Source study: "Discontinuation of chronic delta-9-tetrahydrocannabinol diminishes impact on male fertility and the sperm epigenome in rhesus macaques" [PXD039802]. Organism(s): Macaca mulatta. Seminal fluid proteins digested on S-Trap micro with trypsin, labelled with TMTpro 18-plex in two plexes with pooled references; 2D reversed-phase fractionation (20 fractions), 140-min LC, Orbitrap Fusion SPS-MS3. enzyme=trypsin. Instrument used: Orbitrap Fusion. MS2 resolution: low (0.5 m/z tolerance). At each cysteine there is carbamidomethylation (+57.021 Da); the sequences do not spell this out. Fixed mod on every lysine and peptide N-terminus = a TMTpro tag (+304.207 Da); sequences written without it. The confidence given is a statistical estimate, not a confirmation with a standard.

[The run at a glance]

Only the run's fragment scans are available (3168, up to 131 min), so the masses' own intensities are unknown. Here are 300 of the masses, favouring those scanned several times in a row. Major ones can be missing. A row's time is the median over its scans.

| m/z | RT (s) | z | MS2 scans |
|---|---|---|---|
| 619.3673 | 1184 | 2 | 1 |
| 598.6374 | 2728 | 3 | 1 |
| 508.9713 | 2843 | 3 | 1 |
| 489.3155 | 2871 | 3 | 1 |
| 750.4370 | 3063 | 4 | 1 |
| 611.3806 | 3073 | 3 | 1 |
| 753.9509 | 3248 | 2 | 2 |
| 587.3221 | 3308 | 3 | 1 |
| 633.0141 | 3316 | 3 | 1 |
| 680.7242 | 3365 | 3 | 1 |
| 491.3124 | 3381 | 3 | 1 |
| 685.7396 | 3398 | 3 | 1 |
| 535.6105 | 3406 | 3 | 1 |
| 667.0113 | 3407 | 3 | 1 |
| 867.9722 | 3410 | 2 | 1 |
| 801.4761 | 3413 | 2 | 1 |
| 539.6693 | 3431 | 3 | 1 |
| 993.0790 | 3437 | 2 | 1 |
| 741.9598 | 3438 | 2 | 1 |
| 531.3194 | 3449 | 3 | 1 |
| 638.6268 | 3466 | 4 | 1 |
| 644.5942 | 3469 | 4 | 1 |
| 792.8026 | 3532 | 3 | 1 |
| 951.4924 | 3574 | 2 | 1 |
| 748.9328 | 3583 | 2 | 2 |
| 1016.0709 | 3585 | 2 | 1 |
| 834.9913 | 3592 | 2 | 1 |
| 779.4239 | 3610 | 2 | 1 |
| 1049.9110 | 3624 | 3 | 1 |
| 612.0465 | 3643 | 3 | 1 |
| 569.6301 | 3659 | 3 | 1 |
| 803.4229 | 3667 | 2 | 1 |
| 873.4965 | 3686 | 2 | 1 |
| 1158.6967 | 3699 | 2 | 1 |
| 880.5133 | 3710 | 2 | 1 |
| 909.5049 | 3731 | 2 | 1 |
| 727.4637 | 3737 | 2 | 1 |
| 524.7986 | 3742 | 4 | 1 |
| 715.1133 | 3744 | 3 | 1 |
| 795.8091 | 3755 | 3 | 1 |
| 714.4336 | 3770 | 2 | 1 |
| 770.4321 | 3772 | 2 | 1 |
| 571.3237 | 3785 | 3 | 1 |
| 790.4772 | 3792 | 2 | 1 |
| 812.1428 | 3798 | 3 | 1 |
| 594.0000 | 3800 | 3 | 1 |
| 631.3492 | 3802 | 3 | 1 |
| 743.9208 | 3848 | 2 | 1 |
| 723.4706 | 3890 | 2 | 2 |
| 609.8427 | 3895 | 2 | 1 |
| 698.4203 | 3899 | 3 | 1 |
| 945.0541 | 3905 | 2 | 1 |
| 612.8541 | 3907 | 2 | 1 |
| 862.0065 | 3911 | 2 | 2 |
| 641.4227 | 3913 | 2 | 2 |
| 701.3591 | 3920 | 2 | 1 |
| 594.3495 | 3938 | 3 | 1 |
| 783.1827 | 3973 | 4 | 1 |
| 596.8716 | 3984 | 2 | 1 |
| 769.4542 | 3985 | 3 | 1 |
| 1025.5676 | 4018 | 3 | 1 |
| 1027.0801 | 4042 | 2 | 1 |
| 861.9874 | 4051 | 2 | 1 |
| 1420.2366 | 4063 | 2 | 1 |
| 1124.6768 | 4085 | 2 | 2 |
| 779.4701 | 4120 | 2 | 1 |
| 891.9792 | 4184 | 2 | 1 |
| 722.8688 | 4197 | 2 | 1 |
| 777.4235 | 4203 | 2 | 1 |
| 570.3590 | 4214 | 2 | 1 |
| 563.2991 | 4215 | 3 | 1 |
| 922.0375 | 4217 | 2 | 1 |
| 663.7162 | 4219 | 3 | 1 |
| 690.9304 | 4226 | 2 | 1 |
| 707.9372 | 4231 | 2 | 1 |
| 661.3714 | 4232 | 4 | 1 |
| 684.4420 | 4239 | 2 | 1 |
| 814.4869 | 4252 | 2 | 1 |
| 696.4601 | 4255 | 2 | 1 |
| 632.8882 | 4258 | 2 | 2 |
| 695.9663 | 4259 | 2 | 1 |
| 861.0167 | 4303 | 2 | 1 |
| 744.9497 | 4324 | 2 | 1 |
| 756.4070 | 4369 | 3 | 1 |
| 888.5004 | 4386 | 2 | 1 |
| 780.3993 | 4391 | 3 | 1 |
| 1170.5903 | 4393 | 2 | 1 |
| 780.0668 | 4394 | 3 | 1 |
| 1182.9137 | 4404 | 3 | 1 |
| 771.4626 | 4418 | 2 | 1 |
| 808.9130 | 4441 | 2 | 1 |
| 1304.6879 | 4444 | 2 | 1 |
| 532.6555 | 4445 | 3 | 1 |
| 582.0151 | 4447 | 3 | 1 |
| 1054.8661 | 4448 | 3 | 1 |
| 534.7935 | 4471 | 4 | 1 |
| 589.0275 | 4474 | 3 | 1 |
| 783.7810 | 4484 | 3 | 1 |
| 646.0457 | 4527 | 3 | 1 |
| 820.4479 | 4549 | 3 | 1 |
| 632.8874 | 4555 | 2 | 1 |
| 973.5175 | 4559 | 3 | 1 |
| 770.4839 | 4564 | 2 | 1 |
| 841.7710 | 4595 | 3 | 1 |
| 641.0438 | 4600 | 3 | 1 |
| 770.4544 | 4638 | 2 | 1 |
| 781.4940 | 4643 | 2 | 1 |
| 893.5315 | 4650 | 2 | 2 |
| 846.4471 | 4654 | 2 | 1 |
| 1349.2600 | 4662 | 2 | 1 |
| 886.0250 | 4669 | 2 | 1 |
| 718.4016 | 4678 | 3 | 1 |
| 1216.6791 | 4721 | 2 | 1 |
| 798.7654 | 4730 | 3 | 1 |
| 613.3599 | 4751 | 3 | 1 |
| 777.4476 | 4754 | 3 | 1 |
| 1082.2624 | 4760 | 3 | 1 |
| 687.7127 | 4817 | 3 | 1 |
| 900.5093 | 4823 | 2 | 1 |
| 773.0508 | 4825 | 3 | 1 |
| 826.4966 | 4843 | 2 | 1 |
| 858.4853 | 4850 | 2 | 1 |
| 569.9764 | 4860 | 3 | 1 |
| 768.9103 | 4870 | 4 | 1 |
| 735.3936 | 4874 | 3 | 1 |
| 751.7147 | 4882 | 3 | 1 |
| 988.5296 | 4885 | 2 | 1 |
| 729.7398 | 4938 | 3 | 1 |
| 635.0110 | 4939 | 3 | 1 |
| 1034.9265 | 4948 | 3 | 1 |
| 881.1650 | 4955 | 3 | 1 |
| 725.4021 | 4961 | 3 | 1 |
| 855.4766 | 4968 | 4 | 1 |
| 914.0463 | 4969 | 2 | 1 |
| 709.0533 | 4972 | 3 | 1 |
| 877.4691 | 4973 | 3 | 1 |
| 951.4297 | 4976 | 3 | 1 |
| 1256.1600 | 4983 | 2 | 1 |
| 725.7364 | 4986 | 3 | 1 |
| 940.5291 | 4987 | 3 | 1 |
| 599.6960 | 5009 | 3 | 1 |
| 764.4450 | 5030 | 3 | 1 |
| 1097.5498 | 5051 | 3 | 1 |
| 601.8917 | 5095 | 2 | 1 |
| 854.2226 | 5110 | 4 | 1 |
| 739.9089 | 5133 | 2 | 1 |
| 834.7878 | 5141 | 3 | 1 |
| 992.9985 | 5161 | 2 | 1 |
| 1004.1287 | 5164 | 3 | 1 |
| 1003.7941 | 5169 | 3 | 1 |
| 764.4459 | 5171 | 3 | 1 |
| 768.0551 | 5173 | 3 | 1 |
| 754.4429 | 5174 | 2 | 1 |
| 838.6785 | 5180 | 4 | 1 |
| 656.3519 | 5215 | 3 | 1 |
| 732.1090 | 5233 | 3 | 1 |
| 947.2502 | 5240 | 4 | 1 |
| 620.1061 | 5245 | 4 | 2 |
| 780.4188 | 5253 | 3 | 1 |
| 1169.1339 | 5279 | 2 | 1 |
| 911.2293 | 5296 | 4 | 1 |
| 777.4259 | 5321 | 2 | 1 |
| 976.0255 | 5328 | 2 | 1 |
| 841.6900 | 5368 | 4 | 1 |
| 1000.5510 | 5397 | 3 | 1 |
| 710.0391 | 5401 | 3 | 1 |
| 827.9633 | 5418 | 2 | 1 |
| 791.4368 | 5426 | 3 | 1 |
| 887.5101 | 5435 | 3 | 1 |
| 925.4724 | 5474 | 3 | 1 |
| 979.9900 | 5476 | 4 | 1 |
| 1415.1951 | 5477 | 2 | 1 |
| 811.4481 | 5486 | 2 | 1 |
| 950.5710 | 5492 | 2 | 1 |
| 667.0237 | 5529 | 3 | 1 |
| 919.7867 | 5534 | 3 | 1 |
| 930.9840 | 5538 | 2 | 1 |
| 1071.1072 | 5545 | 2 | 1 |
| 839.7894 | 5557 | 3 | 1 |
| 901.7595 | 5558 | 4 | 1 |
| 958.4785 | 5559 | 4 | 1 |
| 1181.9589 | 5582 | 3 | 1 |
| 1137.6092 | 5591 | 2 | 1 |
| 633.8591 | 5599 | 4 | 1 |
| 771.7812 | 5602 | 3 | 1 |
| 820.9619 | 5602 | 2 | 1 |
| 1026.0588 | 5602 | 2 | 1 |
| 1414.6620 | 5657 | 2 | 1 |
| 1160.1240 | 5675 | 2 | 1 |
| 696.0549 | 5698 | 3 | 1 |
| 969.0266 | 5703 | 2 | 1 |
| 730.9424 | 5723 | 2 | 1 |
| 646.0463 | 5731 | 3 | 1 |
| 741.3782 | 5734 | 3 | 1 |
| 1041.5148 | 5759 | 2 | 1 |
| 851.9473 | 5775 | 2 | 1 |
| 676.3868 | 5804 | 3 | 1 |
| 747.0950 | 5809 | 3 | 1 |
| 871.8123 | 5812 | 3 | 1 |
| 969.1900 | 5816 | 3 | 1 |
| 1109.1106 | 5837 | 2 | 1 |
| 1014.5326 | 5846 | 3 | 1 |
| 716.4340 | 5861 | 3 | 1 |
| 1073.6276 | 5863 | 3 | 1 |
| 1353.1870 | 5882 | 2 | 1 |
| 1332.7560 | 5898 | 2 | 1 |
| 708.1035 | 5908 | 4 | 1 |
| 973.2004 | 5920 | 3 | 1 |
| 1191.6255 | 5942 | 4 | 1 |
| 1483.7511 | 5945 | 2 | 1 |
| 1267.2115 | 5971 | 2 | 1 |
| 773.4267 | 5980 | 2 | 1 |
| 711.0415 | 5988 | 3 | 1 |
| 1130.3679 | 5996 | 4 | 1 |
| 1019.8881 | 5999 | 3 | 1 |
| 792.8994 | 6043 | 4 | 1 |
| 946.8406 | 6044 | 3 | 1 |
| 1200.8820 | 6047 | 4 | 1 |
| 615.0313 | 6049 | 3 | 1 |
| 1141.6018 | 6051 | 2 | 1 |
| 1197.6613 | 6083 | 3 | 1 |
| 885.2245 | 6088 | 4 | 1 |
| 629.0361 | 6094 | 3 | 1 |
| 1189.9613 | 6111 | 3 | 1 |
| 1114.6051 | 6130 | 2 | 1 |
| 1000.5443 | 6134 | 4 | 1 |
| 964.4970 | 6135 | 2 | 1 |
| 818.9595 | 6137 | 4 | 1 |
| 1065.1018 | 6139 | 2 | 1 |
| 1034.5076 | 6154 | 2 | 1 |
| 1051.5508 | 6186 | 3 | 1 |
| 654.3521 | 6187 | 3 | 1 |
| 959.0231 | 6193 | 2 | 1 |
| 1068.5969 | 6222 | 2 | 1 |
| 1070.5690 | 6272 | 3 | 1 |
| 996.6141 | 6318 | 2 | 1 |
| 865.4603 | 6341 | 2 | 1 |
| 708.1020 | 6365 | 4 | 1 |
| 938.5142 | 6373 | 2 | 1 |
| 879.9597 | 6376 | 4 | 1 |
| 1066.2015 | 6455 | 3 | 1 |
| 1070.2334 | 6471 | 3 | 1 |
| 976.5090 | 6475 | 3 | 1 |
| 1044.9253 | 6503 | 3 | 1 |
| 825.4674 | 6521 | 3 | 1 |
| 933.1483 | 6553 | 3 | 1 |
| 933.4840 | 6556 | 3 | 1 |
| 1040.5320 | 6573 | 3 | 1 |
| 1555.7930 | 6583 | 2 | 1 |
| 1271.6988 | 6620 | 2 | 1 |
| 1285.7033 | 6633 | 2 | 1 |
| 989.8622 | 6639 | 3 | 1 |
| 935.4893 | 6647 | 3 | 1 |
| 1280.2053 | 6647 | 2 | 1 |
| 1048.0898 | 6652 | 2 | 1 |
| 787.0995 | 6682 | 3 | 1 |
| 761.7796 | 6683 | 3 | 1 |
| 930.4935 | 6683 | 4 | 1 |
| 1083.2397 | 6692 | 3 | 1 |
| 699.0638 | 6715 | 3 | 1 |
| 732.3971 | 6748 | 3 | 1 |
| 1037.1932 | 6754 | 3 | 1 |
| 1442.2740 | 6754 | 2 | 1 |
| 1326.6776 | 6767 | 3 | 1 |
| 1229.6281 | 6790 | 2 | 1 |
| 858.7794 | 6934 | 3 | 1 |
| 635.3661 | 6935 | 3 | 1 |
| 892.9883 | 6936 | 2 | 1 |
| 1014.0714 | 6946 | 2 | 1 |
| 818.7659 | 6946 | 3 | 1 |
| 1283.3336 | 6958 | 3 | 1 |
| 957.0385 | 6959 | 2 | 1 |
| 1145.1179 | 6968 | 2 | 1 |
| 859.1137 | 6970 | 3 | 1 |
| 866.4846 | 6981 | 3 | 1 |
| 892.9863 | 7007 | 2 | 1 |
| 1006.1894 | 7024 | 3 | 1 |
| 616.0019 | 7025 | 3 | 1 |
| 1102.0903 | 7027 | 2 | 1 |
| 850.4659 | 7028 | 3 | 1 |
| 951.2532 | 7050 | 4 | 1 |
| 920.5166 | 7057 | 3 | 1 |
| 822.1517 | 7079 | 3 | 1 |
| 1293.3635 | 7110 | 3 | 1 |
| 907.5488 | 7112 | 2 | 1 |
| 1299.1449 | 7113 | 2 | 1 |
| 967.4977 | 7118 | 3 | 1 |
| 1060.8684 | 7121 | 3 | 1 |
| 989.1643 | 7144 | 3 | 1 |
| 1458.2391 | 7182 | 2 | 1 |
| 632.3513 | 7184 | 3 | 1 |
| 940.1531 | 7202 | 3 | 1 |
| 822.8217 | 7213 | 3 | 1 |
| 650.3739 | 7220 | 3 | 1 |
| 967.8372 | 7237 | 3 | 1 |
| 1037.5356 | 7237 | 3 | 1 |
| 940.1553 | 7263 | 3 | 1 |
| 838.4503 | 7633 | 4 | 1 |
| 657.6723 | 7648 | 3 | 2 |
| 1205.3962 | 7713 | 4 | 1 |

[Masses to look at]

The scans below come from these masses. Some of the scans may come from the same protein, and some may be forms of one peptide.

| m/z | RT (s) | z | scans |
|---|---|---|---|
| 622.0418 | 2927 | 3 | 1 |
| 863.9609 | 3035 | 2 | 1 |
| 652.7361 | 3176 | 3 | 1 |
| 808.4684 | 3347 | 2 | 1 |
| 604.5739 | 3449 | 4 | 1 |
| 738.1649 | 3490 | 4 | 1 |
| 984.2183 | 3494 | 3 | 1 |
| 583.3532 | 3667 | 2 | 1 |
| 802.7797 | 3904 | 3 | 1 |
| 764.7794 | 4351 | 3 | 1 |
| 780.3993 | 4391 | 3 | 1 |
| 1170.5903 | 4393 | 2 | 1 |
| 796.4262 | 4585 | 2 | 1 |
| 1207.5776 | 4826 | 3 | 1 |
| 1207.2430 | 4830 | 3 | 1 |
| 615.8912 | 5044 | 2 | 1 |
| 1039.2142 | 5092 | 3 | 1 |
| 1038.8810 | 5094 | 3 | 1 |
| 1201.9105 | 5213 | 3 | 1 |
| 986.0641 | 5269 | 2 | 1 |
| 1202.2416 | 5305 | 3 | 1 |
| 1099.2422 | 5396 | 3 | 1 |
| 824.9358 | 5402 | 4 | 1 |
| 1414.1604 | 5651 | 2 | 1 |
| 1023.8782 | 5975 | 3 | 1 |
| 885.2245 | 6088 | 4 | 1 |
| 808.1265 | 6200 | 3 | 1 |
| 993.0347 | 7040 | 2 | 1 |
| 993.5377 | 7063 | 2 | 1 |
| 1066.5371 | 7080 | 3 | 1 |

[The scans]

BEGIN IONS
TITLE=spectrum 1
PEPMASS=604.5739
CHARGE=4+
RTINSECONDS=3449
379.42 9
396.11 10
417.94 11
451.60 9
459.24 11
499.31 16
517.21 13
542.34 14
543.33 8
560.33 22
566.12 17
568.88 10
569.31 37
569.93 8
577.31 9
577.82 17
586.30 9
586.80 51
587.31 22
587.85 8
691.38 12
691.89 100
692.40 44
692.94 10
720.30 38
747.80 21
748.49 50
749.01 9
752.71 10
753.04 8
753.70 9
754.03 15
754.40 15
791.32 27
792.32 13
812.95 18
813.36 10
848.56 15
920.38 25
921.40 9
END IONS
Assignments:
y3	459.24
y8++	517.21
y4	560.33
b5++	586.80
b7++	691.89
y5	720.30
b8++	748.49
y6	791.32
y6 iso1	792.32
b9++	812.95
b10++	848.56
y7	920.38
y7 iso1	921.40
Proposed sequence: KCSTSPLLEACTFHR 99%
Source protein: Serotransferrin (TF, F7DHR8)

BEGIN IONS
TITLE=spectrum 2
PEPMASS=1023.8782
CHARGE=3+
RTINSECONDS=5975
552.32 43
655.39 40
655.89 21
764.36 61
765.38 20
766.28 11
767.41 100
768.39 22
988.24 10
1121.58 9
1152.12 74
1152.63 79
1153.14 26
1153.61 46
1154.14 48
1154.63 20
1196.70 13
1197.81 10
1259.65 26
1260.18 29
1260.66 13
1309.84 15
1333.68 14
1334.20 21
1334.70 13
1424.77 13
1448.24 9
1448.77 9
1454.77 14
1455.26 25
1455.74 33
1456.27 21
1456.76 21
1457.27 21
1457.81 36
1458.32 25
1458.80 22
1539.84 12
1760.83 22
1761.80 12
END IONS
Assignments:
y4	552.32
y8++	655.39
y6	764.36
y6 iso1	765.38
b4	767.41
b4 iso1	768.39
b8-H2O	1121.58
y17++	1152.12
y7	1196.70
y7 iso1	1197.81
b17++	1259.65
y8	1309.84
y20++	1333.68
y9	1424.77
b20++	1448.24
b13	1760.83
b13 iso1	1761.80
Proposed sequence: VTFDPTSSYTLEDLKPDTLYR 90%
Source protein: Receptor-type tyrosine-protein phosphatase F (PTPRF, A0A5F7ZLB0)

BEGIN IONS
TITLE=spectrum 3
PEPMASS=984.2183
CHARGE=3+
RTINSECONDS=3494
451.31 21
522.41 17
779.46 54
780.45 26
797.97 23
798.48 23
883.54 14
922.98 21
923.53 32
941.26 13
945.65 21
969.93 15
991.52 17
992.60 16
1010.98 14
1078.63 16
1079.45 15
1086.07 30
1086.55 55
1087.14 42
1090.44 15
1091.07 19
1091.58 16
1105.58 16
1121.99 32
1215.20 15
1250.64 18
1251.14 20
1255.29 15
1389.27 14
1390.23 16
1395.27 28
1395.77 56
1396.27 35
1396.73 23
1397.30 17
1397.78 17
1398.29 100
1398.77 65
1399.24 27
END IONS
Assignments:
y1	451.31
y2	522.41
y4	779.46
y4 iso1	780.45
y9++	797.97
b5	883.54
b11++	922.98
y12++	969.93
y6	991.52
b14++	1086.55
y14++	1091.07
y7	1105.58
b15++	1121.99
b17++	1250.64
Proposed sequence: HQTVLQNTEGKNPDAWAK as its M+1 isotope 60% / HQTVLQ[Deamidated]NTEGKNPDAWAK 25% / HQTVLQN[Deamidated]TEGKNPDAWAK 10%
Source protein: Serotransferrin (TF, F7DHR8)

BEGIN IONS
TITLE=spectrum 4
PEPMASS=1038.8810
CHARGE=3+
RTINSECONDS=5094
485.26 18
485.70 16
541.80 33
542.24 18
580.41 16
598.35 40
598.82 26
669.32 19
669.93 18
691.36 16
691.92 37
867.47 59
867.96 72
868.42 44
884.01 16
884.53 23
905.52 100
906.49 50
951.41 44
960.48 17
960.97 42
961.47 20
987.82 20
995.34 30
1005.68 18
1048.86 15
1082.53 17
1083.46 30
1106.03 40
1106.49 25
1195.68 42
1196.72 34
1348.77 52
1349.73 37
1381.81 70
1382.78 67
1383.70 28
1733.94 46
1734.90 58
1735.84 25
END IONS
Assignments:
b6++	485.26
b7++	541.80
y2	580.41
b8++	598.35
b9++	691.36
y12++	867.47
b12++	884.01
y5	905.52
y5 iso1	906.49
y13++	960.48
b7	1082.53
b16++	1106.03
b8	1195.68
b8 iso1	1196.72
y9	1348.77
y9 iso1	1349.73
b9	1381.81
b9 iso1	1382.78
y12	1733.94
y12 iso1	1734.90
Proposed sequence: TGLQHQIIWPCQPSCVPLDEK 90%
Source protein: Arylsulfatase B (ARSB, A0A5F8A630)

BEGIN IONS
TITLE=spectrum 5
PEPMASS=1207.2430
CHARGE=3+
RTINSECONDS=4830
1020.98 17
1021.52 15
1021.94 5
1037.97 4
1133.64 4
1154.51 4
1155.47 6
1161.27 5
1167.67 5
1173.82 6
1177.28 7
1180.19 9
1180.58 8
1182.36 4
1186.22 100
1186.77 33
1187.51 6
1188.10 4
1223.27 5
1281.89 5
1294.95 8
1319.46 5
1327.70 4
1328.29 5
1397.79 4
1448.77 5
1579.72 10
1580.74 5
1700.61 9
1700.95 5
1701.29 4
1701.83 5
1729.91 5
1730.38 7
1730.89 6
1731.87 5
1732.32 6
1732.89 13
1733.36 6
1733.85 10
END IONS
Assignments:
y15++	1020.98
y10	1154.51
y20++	1327.70
b11	1579.72
b11 iso1	1580.74
Proposed sequence: LCM[Oxidation]GPSPNLCEPNNKEGYYGYTGAFR 60%
Source protein: Serotransferrin (TF, F7DHR8), if the peptide is right

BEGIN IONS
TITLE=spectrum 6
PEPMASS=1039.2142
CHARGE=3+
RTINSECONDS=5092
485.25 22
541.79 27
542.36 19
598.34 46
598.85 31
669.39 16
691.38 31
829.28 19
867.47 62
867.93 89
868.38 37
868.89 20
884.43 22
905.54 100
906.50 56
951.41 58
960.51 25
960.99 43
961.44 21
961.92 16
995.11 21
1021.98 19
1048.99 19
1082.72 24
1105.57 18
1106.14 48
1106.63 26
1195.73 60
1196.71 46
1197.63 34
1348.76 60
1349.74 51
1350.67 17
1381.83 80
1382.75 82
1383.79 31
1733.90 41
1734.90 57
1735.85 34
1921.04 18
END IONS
Assignments:
b6++	485.25
b7++	541.79
b8++	598.34
b9++	691.38
y12++	867.93
b12++	884.43
y5	905.54
y5 iso1	906.50
y13++	960.51
b7	1082.72
b16++	1105.57
b8	1195.73
b8 iso1	1196.71
y9	1348.76
y9 iso1	1349.74
b9	1381.83
b9 iso1	1382.75
y12	1733.90
Proposed sequence: TGLQHQIIWPCQPSCVPLDEK as its M+1 isotope 70% / TGLQHQIIWPCQ[Deamidated]PSCVPLDEK 15%
Source protein: Arylsulfatase B (ARSB, A0A5F8A630)

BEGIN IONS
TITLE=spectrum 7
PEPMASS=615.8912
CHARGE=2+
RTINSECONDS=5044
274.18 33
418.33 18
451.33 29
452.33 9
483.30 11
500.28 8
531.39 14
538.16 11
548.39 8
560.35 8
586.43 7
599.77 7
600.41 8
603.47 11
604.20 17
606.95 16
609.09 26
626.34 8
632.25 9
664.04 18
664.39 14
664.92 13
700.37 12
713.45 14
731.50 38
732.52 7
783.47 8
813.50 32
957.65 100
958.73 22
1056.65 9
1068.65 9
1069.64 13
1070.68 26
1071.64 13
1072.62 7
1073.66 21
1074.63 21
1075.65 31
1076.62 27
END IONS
Assignments:
y2	274.18
b1	418.33
y4-NH3	483.30
y4	500.28
b2	531.39
b3-H2O	600.41
precursor-H2O++	606.95
y6	700.37
b4-H2O	713.45
b4	731.50
b4 iso1	732.52
y7	813.50
b6	957.65
b6 iso1	958.73
b7	1056.65
Proposed sequence: LLSLPEVR 99%
Source protein: Carboxypeptidase (CPVL, F6WTX1)

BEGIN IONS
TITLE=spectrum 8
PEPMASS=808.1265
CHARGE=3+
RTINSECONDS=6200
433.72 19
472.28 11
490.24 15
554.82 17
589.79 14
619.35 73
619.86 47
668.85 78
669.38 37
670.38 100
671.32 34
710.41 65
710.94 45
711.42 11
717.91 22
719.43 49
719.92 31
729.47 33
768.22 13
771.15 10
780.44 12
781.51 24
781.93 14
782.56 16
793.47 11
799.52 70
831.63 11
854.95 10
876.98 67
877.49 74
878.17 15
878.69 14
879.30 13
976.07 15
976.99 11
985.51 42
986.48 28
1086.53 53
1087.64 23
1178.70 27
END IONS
Assignments:
b5++	433.72
y4	472.28
b6++	490.24
b7++	554.82
b8++	619.35
b9++	668.85
y6	670.38
y6 iso1	671.32
b10-H2O++	710.41
b10++	719.43
b4	729.47
y7-H2O	781.51
y7	799.52
b12++	877.49
b14++	976.07
y8	985.51
y8 iso1	986.48
y9	1086.53
y9 iso1	1087.64
Proposed sequence: LVVLHLEEVTWEPTPSLR 99%
Source protein: Muellerian-inhibiting factor (AMH, A0A5F8A0I7)

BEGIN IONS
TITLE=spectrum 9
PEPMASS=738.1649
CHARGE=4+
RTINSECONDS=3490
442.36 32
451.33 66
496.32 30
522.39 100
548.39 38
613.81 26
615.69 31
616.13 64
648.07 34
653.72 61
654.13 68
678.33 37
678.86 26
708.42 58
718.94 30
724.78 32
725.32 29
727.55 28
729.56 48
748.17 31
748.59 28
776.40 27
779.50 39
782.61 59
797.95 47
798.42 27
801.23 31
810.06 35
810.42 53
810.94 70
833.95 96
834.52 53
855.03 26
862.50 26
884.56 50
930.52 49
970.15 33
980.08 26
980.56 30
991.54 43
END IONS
Assignments:
b1 or b5++	442.36
y1	451.33
y6++	496.32
y2	522.39
b8++	613.81
b9++	678.33
y3	708.42
y14+++	727.55
y4	779.50
y9++	797.95
y10++	862.50
y12++	970.15
b12++	980.08
y6	991.54
Proposed sequence: HQTVLQNTEGKNPDAWAK 99%
Source protein: Serotransferrin (TF, F7DHR8)

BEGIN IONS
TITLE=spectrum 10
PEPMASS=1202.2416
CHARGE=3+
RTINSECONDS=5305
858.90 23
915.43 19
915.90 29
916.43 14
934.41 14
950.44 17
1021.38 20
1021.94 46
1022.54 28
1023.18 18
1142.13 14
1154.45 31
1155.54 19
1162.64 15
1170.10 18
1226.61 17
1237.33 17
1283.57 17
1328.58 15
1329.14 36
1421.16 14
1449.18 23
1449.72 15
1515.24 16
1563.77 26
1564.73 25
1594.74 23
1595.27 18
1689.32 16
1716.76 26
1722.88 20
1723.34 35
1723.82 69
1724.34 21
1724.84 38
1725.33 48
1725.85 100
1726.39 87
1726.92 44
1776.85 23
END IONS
Assignments:
y13++	915.90
y8	934.41
b6	950.44
y15++	1021.94
y10	1154.45
y10 iso1	1155.54
y11	1283.57
y20++	1328.58
y23++	1449.18
b11	1563.77
b11 iso1	1564.73
Proposed sequence: LCMGPSPNLCEPN[Deamidated]NKEGYYGYTGAFR 35% / LCMGPSPN[Deamidated]LCEPNNKEGYYGYTGAFR 30% / LCMGPSPNLCEPNN[Deamidated]KEGYYGYTGAFR 15%
Source protein: Serotransferrin (TF, F7DHR8)

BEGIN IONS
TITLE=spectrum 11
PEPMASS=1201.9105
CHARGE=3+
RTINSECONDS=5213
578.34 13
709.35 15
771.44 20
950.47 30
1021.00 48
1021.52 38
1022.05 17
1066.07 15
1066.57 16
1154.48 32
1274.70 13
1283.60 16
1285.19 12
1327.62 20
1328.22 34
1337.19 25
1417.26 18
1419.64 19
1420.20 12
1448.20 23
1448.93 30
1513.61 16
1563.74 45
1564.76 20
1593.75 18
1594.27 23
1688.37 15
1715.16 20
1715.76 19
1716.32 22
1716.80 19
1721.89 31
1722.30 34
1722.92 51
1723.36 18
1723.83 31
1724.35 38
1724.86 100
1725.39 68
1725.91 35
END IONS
Assignments:
b2	578.34
b3	709.35
y7	771.44
b6	950.47
y15++	1021.00
y10	1154.48
b9	1274.70
y11	1283.60
y20++	1327.62
b19++	1417.26
y22++	1419.64
y23++	1448.20
y24++	1513.61
b11	1563.74
b11 iso1	1564.76
y25++	1593.75
b25++	1715.16
Proposed sequence: LCMGPSPNLCEPNNKEGYYGYTGAFR 90%
Source protein: Serotransferrin (TF, F7DHR8)

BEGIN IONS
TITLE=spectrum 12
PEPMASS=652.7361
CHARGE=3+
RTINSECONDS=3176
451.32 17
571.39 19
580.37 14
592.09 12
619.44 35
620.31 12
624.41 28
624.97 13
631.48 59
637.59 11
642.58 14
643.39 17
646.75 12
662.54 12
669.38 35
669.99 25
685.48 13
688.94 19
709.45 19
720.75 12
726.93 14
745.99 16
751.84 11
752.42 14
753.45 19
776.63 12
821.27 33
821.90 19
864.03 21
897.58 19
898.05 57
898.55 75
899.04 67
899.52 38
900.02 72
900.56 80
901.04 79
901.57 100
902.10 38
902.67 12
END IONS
Assignments:
y1	451.32
y4++	571.39
y2	580.37
b3	619.44
b3 iso1	620.31
b6++	624.41
y6++	669.38
b7++	688.94
y3	709.45
y7++	726.93
b8++	753.45
Proposed sequence: SLNPVKEEK 90%
Source protein: Carboxypeptidase (CPVL, F6WTX1)

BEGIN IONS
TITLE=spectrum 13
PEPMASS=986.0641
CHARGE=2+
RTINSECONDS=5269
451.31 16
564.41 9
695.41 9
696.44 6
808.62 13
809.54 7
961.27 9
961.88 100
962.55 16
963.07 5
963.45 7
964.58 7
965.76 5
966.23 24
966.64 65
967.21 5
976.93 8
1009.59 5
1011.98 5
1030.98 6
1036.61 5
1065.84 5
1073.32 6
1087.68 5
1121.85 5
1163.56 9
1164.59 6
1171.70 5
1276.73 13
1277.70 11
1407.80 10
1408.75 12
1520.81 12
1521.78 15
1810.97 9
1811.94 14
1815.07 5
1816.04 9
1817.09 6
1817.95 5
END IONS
Assignments:
y1	451.31
y2	564.41
y3	695.41
y4	808.62
y4 iso1	809.54
b6	963.45
precursor-H2O++	976.93
a7	1036.61
b8	1163.56
b8 iso1	1164.59
b9	1276.73
b9 iso1	1277.70
b10 or y9-H2O	1407.80
y9-NH3	1408.75
b11	1520.81
y10-NH3	1521.78
Proposed sequence: GALCQETVLMIK 90%
Source protein: UPAR/Ly6 domain-containing protein (EGK_10689, G7NM75)

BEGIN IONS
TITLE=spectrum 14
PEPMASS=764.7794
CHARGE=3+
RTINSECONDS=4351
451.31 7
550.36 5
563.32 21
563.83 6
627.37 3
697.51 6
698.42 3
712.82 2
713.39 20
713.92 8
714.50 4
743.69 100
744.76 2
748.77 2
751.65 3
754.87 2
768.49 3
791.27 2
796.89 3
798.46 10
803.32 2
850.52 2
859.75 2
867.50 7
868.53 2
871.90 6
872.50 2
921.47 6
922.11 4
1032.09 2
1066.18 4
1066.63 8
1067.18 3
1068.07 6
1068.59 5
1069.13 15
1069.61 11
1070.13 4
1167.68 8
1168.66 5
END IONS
Assignments:
y1	451.31
b4++	563.32
b6++	627.37
y3	697.51
y3 iso1	698.42
b8++	713.39
y4	768.49
b10++	798.46
y5-NH3	850.52
y5	867.50
y5 iso1	868.53
b11++	871.90
b12++	921.47
y9	1167.68
y9 iso1	1168.66
Proposed sequence: CLKDGAGDVAFVK 99%
Source protein: Serotransferrin (TF, F7DHR8)

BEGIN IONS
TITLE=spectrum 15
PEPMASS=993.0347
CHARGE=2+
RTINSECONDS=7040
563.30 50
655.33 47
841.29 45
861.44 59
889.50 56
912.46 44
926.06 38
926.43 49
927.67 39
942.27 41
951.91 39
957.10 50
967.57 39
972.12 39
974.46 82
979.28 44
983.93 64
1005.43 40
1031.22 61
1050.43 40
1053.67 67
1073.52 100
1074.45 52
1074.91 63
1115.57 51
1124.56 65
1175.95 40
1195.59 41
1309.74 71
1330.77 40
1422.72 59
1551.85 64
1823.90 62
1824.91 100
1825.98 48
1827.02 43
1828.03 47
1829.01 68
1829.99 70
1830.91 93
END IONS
Assignments:
b2	563.30
y5	655.33
b5	861.44
y7	912.46
b6	974.46
precursor-H2O++	983.93
b7	1073.52
b7 iso1	1074.45
y9	1124.56
y10	1195.59
y11	1309.74
b9	1330.77
y12	1422.72
y13	1551.85
Proposed sequence: EEINALVQELGFYR 99%
Source protein: Selenoprotein M (SELENOM, F6RUD7)

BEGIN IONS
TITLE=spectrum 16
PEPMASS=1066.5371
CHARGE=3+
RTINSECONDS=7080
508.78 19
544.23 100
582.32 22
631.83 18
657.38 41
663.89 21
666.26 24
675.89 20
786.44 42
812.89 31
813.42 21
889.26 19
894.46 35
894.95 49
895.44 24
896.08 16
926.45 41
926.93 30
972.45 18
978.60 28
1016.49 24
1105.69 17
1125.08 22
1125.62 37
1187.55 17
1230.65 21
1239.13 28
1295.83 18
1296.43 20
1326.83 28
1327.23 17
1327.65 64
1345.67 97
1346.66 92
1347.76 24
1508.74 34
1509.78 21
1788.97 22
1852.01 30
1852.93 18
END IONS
Assignments: none made
Proposed sequence: none found

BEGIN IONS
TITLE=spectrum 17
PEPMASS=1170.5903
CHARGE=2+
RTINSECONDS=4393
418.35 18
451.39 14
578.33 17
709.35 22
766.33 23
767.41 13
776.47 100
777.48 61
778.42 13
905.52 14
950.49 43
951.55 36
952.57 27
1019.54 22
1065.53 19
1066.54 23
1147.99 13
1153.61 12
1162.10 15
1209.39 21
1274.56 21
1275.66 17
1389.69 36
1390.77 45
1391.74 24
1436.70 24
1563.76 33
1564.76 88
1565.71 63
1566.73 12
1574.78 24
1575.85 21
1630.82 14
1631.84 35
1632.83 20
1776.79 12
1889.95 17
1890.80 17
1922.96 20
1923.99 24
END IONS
Against scan 11, the neutral mass is about 1263.54 Da lighter. Recurring here: scan 11's b2, b3 and b6.
Assignments:
b1	418.35
y1	451.39
b2	578.33
b3	709.35
b4	766.33
b4 iso1	767.41
y4	776.47
y4 iso1	777.48
y5	905.52
b6	950.49
a7	1019.54
y6	1065.53
y9	1390.77
y9 iso1	1391.74
b11	1564.76
b11 iso1	1565.71
y11	1574.78
y11 iso1	1575.85
y12	1631.84
y12 iso1	1632.83
b14	1889.95
b14 iso1	1890.80
y14	1922.96
y14 iso1	1923.99
Proposed sequence: LCMGPSPN[Deamidated]LCEPNNK 65% / LCMGPSPNLCEPNNK as its M+1 isotope 10%
Source protein: Serotransferrin (TF, F7DHR8), if the peptide is right

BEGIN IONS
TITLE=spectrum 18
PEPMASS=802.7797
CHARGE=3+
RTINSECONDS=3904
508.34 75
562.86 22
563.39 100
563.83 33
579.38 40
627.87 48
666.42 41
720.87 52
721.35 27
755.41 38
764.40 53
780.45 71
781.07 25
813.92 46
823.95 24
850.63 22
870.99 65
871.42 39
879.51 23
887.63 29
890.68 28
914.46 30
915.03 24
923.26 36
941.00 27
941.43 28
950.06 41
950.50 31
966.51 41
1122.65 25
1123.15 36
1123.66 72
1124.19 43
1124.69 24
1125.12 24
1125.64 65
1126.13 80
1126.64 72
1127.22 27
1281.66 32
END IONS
Assignments:
y2	508.34
b4++	563.39
y3	579.38
b5++	627.87
y4	666.42
b6++	720.87
b7++	764.40
y5	780.45
b8++	813.92
b2	850.63
b9++	870.99
y6	879.51
b10++	914.46
b11-H2O++	941.00
b11++	950.06
y7	966.51
b4	1125.64
y9	1281.66
Proposed sequence: LKCDEWSVNSAGK 99%
Source protein: Serotransferrin (TF, F7DHR8)

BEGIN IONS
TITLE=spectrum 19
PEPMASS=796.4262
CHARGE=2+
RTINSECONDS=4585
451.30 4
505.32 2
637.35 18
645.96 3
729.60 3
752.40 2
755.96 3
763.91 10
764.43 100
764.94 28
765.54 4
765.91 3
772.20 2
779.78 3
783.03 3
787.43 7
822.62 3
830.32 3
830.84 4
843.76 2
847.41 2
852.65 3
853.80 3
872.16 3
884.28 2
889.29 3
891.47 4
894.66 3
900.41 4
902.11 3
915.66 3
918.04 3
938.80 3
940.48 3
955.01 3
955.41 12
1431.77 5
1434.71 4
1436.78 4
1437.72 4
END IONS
Assignments:
y1	451.30
b2	505.32
y2	637.35
y3	752.40
precursor-H2O++	787.43
y5	940.48
b6	955.41
Proposed sequence: SLM[Oxidation]GMDWK 85% / SLMGM[Oxidation]DWK 5%
Source protein: Carboxypeptidase (CPVL, F6WTX1)

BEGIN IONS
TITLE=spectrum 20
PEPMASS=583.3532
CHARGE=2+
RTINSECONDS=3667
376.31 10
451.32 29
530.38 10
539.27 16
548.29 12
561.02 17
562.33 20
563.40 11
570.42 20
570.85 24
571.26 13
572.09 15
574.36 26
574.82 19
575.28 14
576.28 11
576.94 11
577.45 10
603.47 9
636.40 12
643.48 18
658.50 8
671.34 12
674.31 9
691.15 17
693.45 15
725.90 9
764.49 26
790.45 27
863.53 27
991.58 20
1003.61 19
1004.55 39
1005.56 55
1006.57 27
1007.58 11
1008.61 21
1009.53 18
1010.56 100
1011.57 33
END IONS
Assignments:
b1	376.31
y5	530.38
precursor-H2O++	574.36
b3	636.40
y6	643.48
b4	693.45
b5	764.49
y7	790.45
b6	863.53
b7	991.58
Proposed sequence: AFLGAVQR 99%
Source protein: Muellerian-inhibiting factor (AMH, A0A5F8A0I7)

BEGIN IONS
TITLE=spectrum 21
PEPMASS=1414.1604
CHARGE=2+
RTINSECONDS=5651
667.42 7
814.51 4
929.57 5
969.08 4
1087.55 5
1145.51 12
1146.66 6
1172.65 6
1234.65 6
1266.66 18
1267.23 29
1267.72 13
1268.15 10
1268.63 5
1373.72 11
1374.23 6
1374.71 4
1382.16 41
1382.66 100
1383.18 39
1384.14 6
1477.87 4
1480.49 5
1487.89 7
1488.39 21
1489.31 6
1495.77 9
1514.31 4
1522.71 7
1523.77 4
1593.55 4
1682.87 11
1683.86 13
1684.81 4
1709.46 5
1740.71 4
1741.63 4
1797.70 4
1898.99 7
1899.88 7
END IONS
Assignments:
y3	667.42
y4	814.51
b6	929.57
y6	1087.55
b8	1145.51
b8 iso1	1146.66
y7	1234.65
y10	1522.71
y10 iso1	1523.77
b12	1593.55
y11	1682.87
y11 iso1	1683.86
b13	1740.71
b13 iso1	1741.63
y12	1797.70
y13	1898.99
y13 iso1	1899.88
Proposed sequence: M[Oxidation]FGSSVTDCSSNFCLFESK 90%
Source protein: Serotransferrin (TF, F7DHR8)

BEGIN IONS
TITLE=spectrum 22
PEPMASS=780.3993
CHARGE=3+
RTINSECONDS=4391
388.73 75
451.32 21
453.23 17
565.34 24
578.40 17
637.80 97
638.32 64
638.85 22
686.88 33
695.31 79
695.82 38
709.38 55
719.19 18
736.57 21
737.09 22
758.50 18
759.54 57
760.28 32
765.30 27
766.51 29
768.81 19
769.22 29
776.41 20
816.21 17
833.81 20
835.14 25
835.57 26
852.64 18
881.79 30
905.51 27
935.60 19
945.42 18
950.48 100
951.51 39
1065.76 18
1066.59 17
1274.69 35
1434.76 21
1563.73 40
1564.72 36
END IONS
Against scan 11, the neutral mass is about 1264.53 Da lighter. Shared peaks include that scan's b2, b3, b6, b9 and b11. Shifted by that mass, divided by the ion's charge: scan 11's y15++ to 388.73 (y4++ here), y20++ to 695.31 (y9++ here), y23++ to 816.21 (y12++ here), y24++ to 881.79 (y13++ here).
Assignments:
y4++	388.73
y1	451.32
y5++	453.23
y2	565.34
b2	578.40
b9++	637.80
y9++	695.31
b3	709.38
y4-H2O	758.50
b4	766.51
y4	776.41
y12++	816.21
y13++	881.79
y5	905.51
b14++	945.42
b6	950.48
b6 iso1	951.51
b9	1274.69
b10	1434.76
b11	1563.73
b11 iso1	1564.72
Proposed sequence: LCMGPSPNLCEPNNK 99%
Source protein: Serotransferrin (TF, F7DHR8)

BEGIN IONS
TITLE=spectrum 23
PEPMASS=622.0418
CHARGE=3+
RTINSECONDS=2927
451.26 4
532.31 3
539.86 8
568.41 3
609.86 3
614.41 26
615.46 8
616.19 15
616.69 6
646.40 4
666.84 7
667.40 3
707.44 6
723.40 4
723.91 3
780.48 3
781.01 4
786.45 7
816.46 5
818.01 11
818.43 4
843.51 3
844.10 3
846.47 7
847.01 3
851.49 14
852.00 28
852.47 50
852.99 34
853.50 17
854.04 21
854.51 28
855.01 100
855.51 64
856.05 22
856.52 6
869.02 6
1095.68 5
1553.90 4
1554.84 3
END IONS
Assignments:
y1	451.26
b2	532.31
b4++	539.86
b5++	568.41
y5++	609.86
y2	614.41
y2 iso1	615.46
precursor-H2O+++	616.19
b3	646.40
y6++	666.84
b7++	707.44
y7++	723.40
y4	786.45
Proposed sequence: NLNKGDYK 90%
Source protein: Serotransferrin (TF, F7DHR8)

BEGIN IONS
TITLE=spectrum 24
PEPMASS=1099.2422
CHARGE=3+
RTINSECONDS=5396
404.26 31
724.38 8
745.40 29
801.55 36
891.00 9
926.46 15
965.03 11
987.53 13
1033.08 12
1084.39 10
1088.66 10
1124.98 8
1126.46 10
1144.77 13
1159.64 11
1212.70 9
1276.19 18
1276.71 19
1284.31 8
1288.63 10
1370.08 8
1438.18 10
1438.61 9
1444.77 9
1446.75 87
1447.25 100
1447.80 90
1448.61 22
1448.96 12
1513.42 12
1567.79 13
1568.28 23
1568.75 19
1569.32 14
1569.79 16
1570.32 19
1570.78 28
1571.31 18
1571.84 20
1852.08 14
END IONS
Assignments:
b1	404.26
y10++	724.38
b4	745.40
y4	801.55
y13++	891.00
y14++	926.46
y25+++	965.03
y6	987.53
y17++	1033.08
y7	1088.66
b8	1144.77
y8	1159.64
y22++	1276.19
b10	1288.63
b12	1444.77
y25++	1446.75
y10	1447.80
y10 iso1	1448.61
y14	1852.08
Proposed sequence: VPEDQTGLSGGVASFVCQATGEPKPR 90%
Source protein: Receptor-type tyrosine-protein phosphatase F (PTPRF, A0A5F7ZLB0)

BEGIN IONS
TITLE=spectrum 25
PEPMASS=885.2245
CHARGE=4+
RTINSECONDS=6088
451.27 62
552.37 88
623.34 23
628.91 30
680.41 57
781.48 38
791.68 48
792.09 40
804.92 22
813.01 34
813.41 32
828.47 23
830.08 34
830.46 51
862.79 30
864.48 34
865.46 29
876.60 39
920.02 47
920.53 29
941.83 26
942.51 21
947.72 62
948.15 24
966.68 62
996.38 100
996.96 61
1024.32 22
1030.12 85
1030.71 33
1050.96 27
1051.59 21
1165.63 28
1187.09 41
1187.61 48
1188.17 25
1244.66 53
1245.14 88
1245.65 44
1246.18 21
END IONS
Assignments:
y1	451.27
y2	552.37
y3	623.34
y4	680.41
y5	781.48
b12++	804.92
y11++	828.47
b14++	942.51
y15++	1050.96
y9	1165.63
b16++	1187.61
b17++	1244.66
Proposed sequence: SPDEVLESIYGLM[Oxidation]EGKDPATTGATK 90%
Source protein: Tubulin polymerization promoting protein family member 2 (TPPP2, F7GL65)

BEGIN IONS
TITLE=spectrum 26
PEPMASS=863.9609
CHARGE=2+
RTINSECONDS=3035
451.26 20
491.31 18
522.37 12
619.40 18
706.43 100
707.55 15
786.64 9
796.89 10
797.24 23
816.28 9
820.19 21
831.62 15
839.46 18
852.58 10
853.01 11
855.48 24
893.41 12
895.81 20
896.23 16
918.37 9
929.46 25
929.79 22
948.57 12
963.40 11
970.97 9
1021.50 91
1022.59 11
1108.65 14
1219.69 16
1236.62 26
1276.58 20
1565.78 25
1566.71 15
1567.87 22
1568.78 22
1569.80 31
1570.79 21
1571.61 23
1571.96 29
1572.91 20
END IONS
Assignments:
y1	451.26
b1	491.31
y2	522.37
b2	619.40
y4	706.43
y4 iso1	707.55
b4	893.41
y6	948.57
b5	1021.50
b5 iso1	1022.59
y7	1108.65
y8-NH3	1219.69
y8	1236.62
b8	1276.58
Proposed sequence: WQCNQPSAK 99%
Source protein: Ephrin-A1 (EFNA1, A0A5F8AJF3)

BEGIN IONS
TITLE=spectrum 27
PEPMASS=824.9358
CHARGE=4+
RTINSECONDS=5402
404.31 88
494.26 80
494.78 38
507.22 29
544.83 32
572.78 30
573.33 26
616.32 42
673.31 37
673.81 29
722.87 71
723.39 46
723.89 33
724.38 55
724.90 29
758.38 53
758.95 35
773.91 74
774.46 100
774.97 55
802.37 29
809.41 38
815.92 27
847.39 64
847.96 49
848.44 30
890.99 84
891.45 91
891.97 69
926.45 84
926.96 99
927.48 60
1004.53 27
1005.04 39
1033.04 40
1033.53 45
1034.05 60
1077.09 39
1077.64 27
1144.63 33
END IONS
Assignments:
b1	404.31
b8++	572.78
b13++	758.38
b14++	802.37
y13++	891.45
y14++	926.96
y16++	1004.53
y17++	1033.53
b8	1144.63
Proposed sequence: VPEDQTGLSGGVASFVCQATGEPKPR as its M+1 isotope 90%
Source protein: Receptor-type tyrosine-protein phosphatase F (PTPRF, A0A5F7ZLB0)

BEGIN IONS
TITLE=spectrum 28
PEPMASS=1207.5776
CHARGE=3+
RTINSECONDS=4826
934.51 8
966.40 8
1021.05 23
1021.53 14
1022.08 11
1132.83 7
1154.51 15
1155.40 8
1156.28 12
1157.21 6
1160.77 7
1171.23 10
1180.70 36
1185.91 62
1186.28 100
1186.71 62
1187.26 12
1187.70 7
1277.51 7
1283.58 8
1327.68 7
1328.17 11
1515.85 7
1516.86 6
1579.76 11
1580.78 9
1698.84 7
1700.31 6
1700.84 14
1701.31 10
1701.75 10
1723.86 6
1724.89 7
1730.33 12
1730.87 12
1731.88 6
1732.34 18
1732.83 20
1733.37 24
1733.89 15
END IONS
Assignments:
y8	934.51
b6	966.40
y15++	1021.05
y10	1154.51
y10 iso1	1155.40
y11	1283.58
y20++	1327.68
b11	1579.76
b11 iso1	1580.78
y12-NH3	1698.84
Proposed sequence: LCM[Oxidation]GPSPNLCEPNNKEGYYGYTGAFR as its M+1 isotope 45% / LCM[Oxidation]GPSPNLCEPN[Deamidated]NKEGYYGYTGAFR 5% / LCM[Oxidation]GPSPNLCEPNN[Deamidated]KEGYYGYTGAFR 5%
Source protein: Serotransferrin (TF, F7DHR8), if the peptide is right

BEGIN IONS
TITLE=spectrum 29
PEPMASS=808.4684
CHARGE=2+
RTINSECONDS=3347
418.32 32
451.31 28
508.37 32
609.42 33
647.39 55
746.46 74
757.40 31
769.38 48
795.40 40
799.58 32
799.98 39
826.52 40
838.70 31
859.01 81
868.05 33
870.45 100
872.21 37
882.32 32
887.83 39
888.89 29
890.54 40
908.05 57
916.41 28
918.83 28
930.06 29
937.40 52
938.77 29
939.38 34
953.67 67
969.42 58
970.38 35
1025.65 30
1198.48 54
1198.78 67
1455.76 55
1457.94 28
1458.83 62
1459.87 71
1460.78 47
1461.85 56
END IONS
Assignments:
b1	418.32
y1	451.31
y2	508.37
y3	609.42
b3	647.39
b4	746.46
y4	769.38
precursor-H2O++	799.58
y5	870.45
y6	969.42
y6 iso1	970.38
y8	1198.78
Proposed sequence: ITQVTCTGK 99%
Source protein: Uncharacterized protein (A0A5F7ZX84)

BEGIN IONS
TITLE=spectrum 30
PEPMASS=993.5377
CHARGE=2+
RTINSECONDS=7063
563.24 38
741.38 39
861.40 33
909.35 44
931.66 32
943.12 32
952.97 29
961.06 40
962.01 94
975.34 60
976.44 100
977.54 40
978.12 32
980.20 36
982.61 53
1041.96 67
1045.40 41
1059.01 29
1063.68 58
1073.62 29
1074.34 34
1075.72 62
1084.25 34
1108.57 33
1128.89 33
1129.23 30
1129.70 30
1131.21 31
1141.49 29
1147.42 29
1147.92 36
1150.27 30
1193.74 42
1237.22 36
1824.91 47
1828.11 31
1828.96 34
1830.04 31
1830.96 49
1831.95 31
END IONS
Assignments:
b2	563.24
b5	861.40
b7	1073.62
Proposed sequence: EEINALVQELGFYR as its M+1 isotope 30% / ATMYSSLSRRQPER 5%
Source protein: Selenoprotein M (SELENOM, F6RUD7), if the peptide is right

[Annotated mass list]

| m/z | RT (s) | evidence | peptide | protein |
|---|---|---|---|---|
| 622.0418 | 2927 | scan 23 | NLNKGDYK | Serotransferrin (F7DHR8) |
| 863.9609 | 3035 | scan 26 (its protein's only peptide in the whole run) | WQCNQPSAK | EFNA1 (rests on one peptide) |
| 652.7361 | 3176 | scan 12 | SLNPVKEEK | CPVL |
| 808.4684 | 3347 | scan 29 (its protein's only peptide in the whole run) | ITQVTCTGK | Uncharacterized protein (A0A5F7ZX84) (rests on one peptide) |
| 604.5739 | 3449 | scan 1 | KCSTSPLLEACTFHR | Serotransferrin (F7DHR8) |
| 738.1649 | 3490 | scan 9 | HQTVLQNTEGKNPDAWAK | Serotransferrin (F7DHR8) |
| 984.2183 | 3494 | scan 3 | HQTVLQNTEGKNPDAWAK as its M+1 isotope (uncertain) | Serotransferrin (F7DHR8) |
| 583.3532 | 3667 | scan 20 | AFLGAVQR | AMH |
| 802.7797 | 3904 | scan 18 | LKCDEWSVNSAGK | Serotransferrin (F7DHR8) |
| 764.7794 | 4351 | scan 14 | CLKDGAGDVAFVK | Serotransferrin (F7DHR8) |
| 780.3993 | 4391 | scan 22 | LCMGPSPNLCEPNNK | Serotransferrin (F7DHR8) |
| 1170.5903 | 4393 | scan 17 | LCMGPSPN[Deamidated]LCEPNNK (uncertain) | Serotransferrin (F7DHR8), if the peptide is right |
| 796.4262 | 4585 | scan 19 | SLM[Oxidation]GMDWK (site uncertain) | CPVL |
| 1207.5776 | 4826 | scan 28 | LCM[Oxidation]GPSPNLCEPNNKEGYYGYTGAFR as its M+1 isotope (only a guess) | Serotransferrin (F7DHR8), if the peptide is right |
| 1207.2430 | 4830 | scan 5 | LCM[Oxidation]GPSPNLCEPNNKEGYYGYTGAFR (uncertain) | Serotransferrin (F7DHR8), if the peptide is right |
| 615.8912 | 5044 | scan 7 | LLSLPEVR | CPVL |
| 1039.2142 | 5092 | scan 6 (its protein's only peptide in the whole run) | TGLQHQIIWPCQPSCVPLDEK as its M+1 isotope (uncertain) | ARSB (rests on one peptide) |
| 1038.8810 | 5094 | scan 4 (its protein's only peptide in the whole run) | TGLQHQIIWPCQPSCVPLDEK | ARSB (rests on one peptide) |
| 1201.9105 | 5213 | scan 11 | LCMGPSPNLCEPNNKEGYYGYTGAFR | Serotransferrin (F7DHR8) |
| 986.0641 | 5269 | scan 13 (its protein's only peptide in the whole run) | GALCQETVLMIK | UPAR/Ly6 domain-containing protein (G7NM75) (rests on one peptide) |
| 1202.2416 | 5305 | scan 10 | LCMGPSPNLCEPN[Deamidated]NKEGYYGYTGAFR (site uncertain) | Serotransferrin (F7DHR8) |
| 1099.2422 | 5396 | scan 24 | VPEDQTGLSGGVASFVCQATGEPKPR | PTPRF |
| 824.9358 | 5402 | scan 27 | VPEDQTGLSGGVASFVCQATGEPKPR as its M+1 isotope | PTPRF |
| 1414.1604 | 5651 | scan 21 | M[Oxidation]FGSSVTDCSSNFCLFESK | Serotransferrin (F7DHR8) |
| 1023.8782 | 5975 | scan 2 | VTFDPTSSYTLEDLKPDTLYR | PTPRF |
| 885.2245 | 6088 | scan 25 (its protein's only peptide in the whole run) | SPDEVLESIYGLM[Oxidation]EGKDPATTGATK | TPPP2 (rests on one peptide) |
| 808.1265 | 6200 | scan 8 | LVVLHLEEVTWEPTPSLR | AMH |
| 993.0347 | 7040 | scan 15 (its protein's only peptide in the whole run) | EEINALVQELGFYR | SELENOM (rests on one peptide) |
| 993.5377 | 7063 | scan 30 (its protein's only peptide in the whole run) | EEINALVQELGFYR as its M+1 isotope (only a guess) | SELENOM, if the peptide is right (rests on one peptide) |
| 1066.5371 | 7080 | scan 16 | no label | - |

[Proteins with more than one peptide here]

- Scans 1, 3, 9, 10, 11, 14, 18, 21, 22 and 23: 8 peptides of Serotransferrin (TF, F7DHR8). These scans cover residues 213-225, 372-384, 516-541, 554-579, 626-644 and 683-697 of its 698 residues. Scans 5, 17 and 28 may belong here too.
- Scans 2, 24 and 27: 2 peptides of Receptor-type tyrosine-protein phosphatase F (PTPRF, A0A5F7ZLB0). These scans cover residues 38-63 and 559-579 of its 1918 residues.
- Scans 7, 12 and 19: 3 peptides of Carboxypeptidase (CPVL, F6WTX1). These scans cover residues 219-227, 332-339 and 399-406 of its 490 residues.
- Scans 8 and 20: 2 peptides of Muellerian-inhibiting factor (AMH, A0A5F8A0I7). These scans cover residues 82-89 and 130-147 of its 561 residues.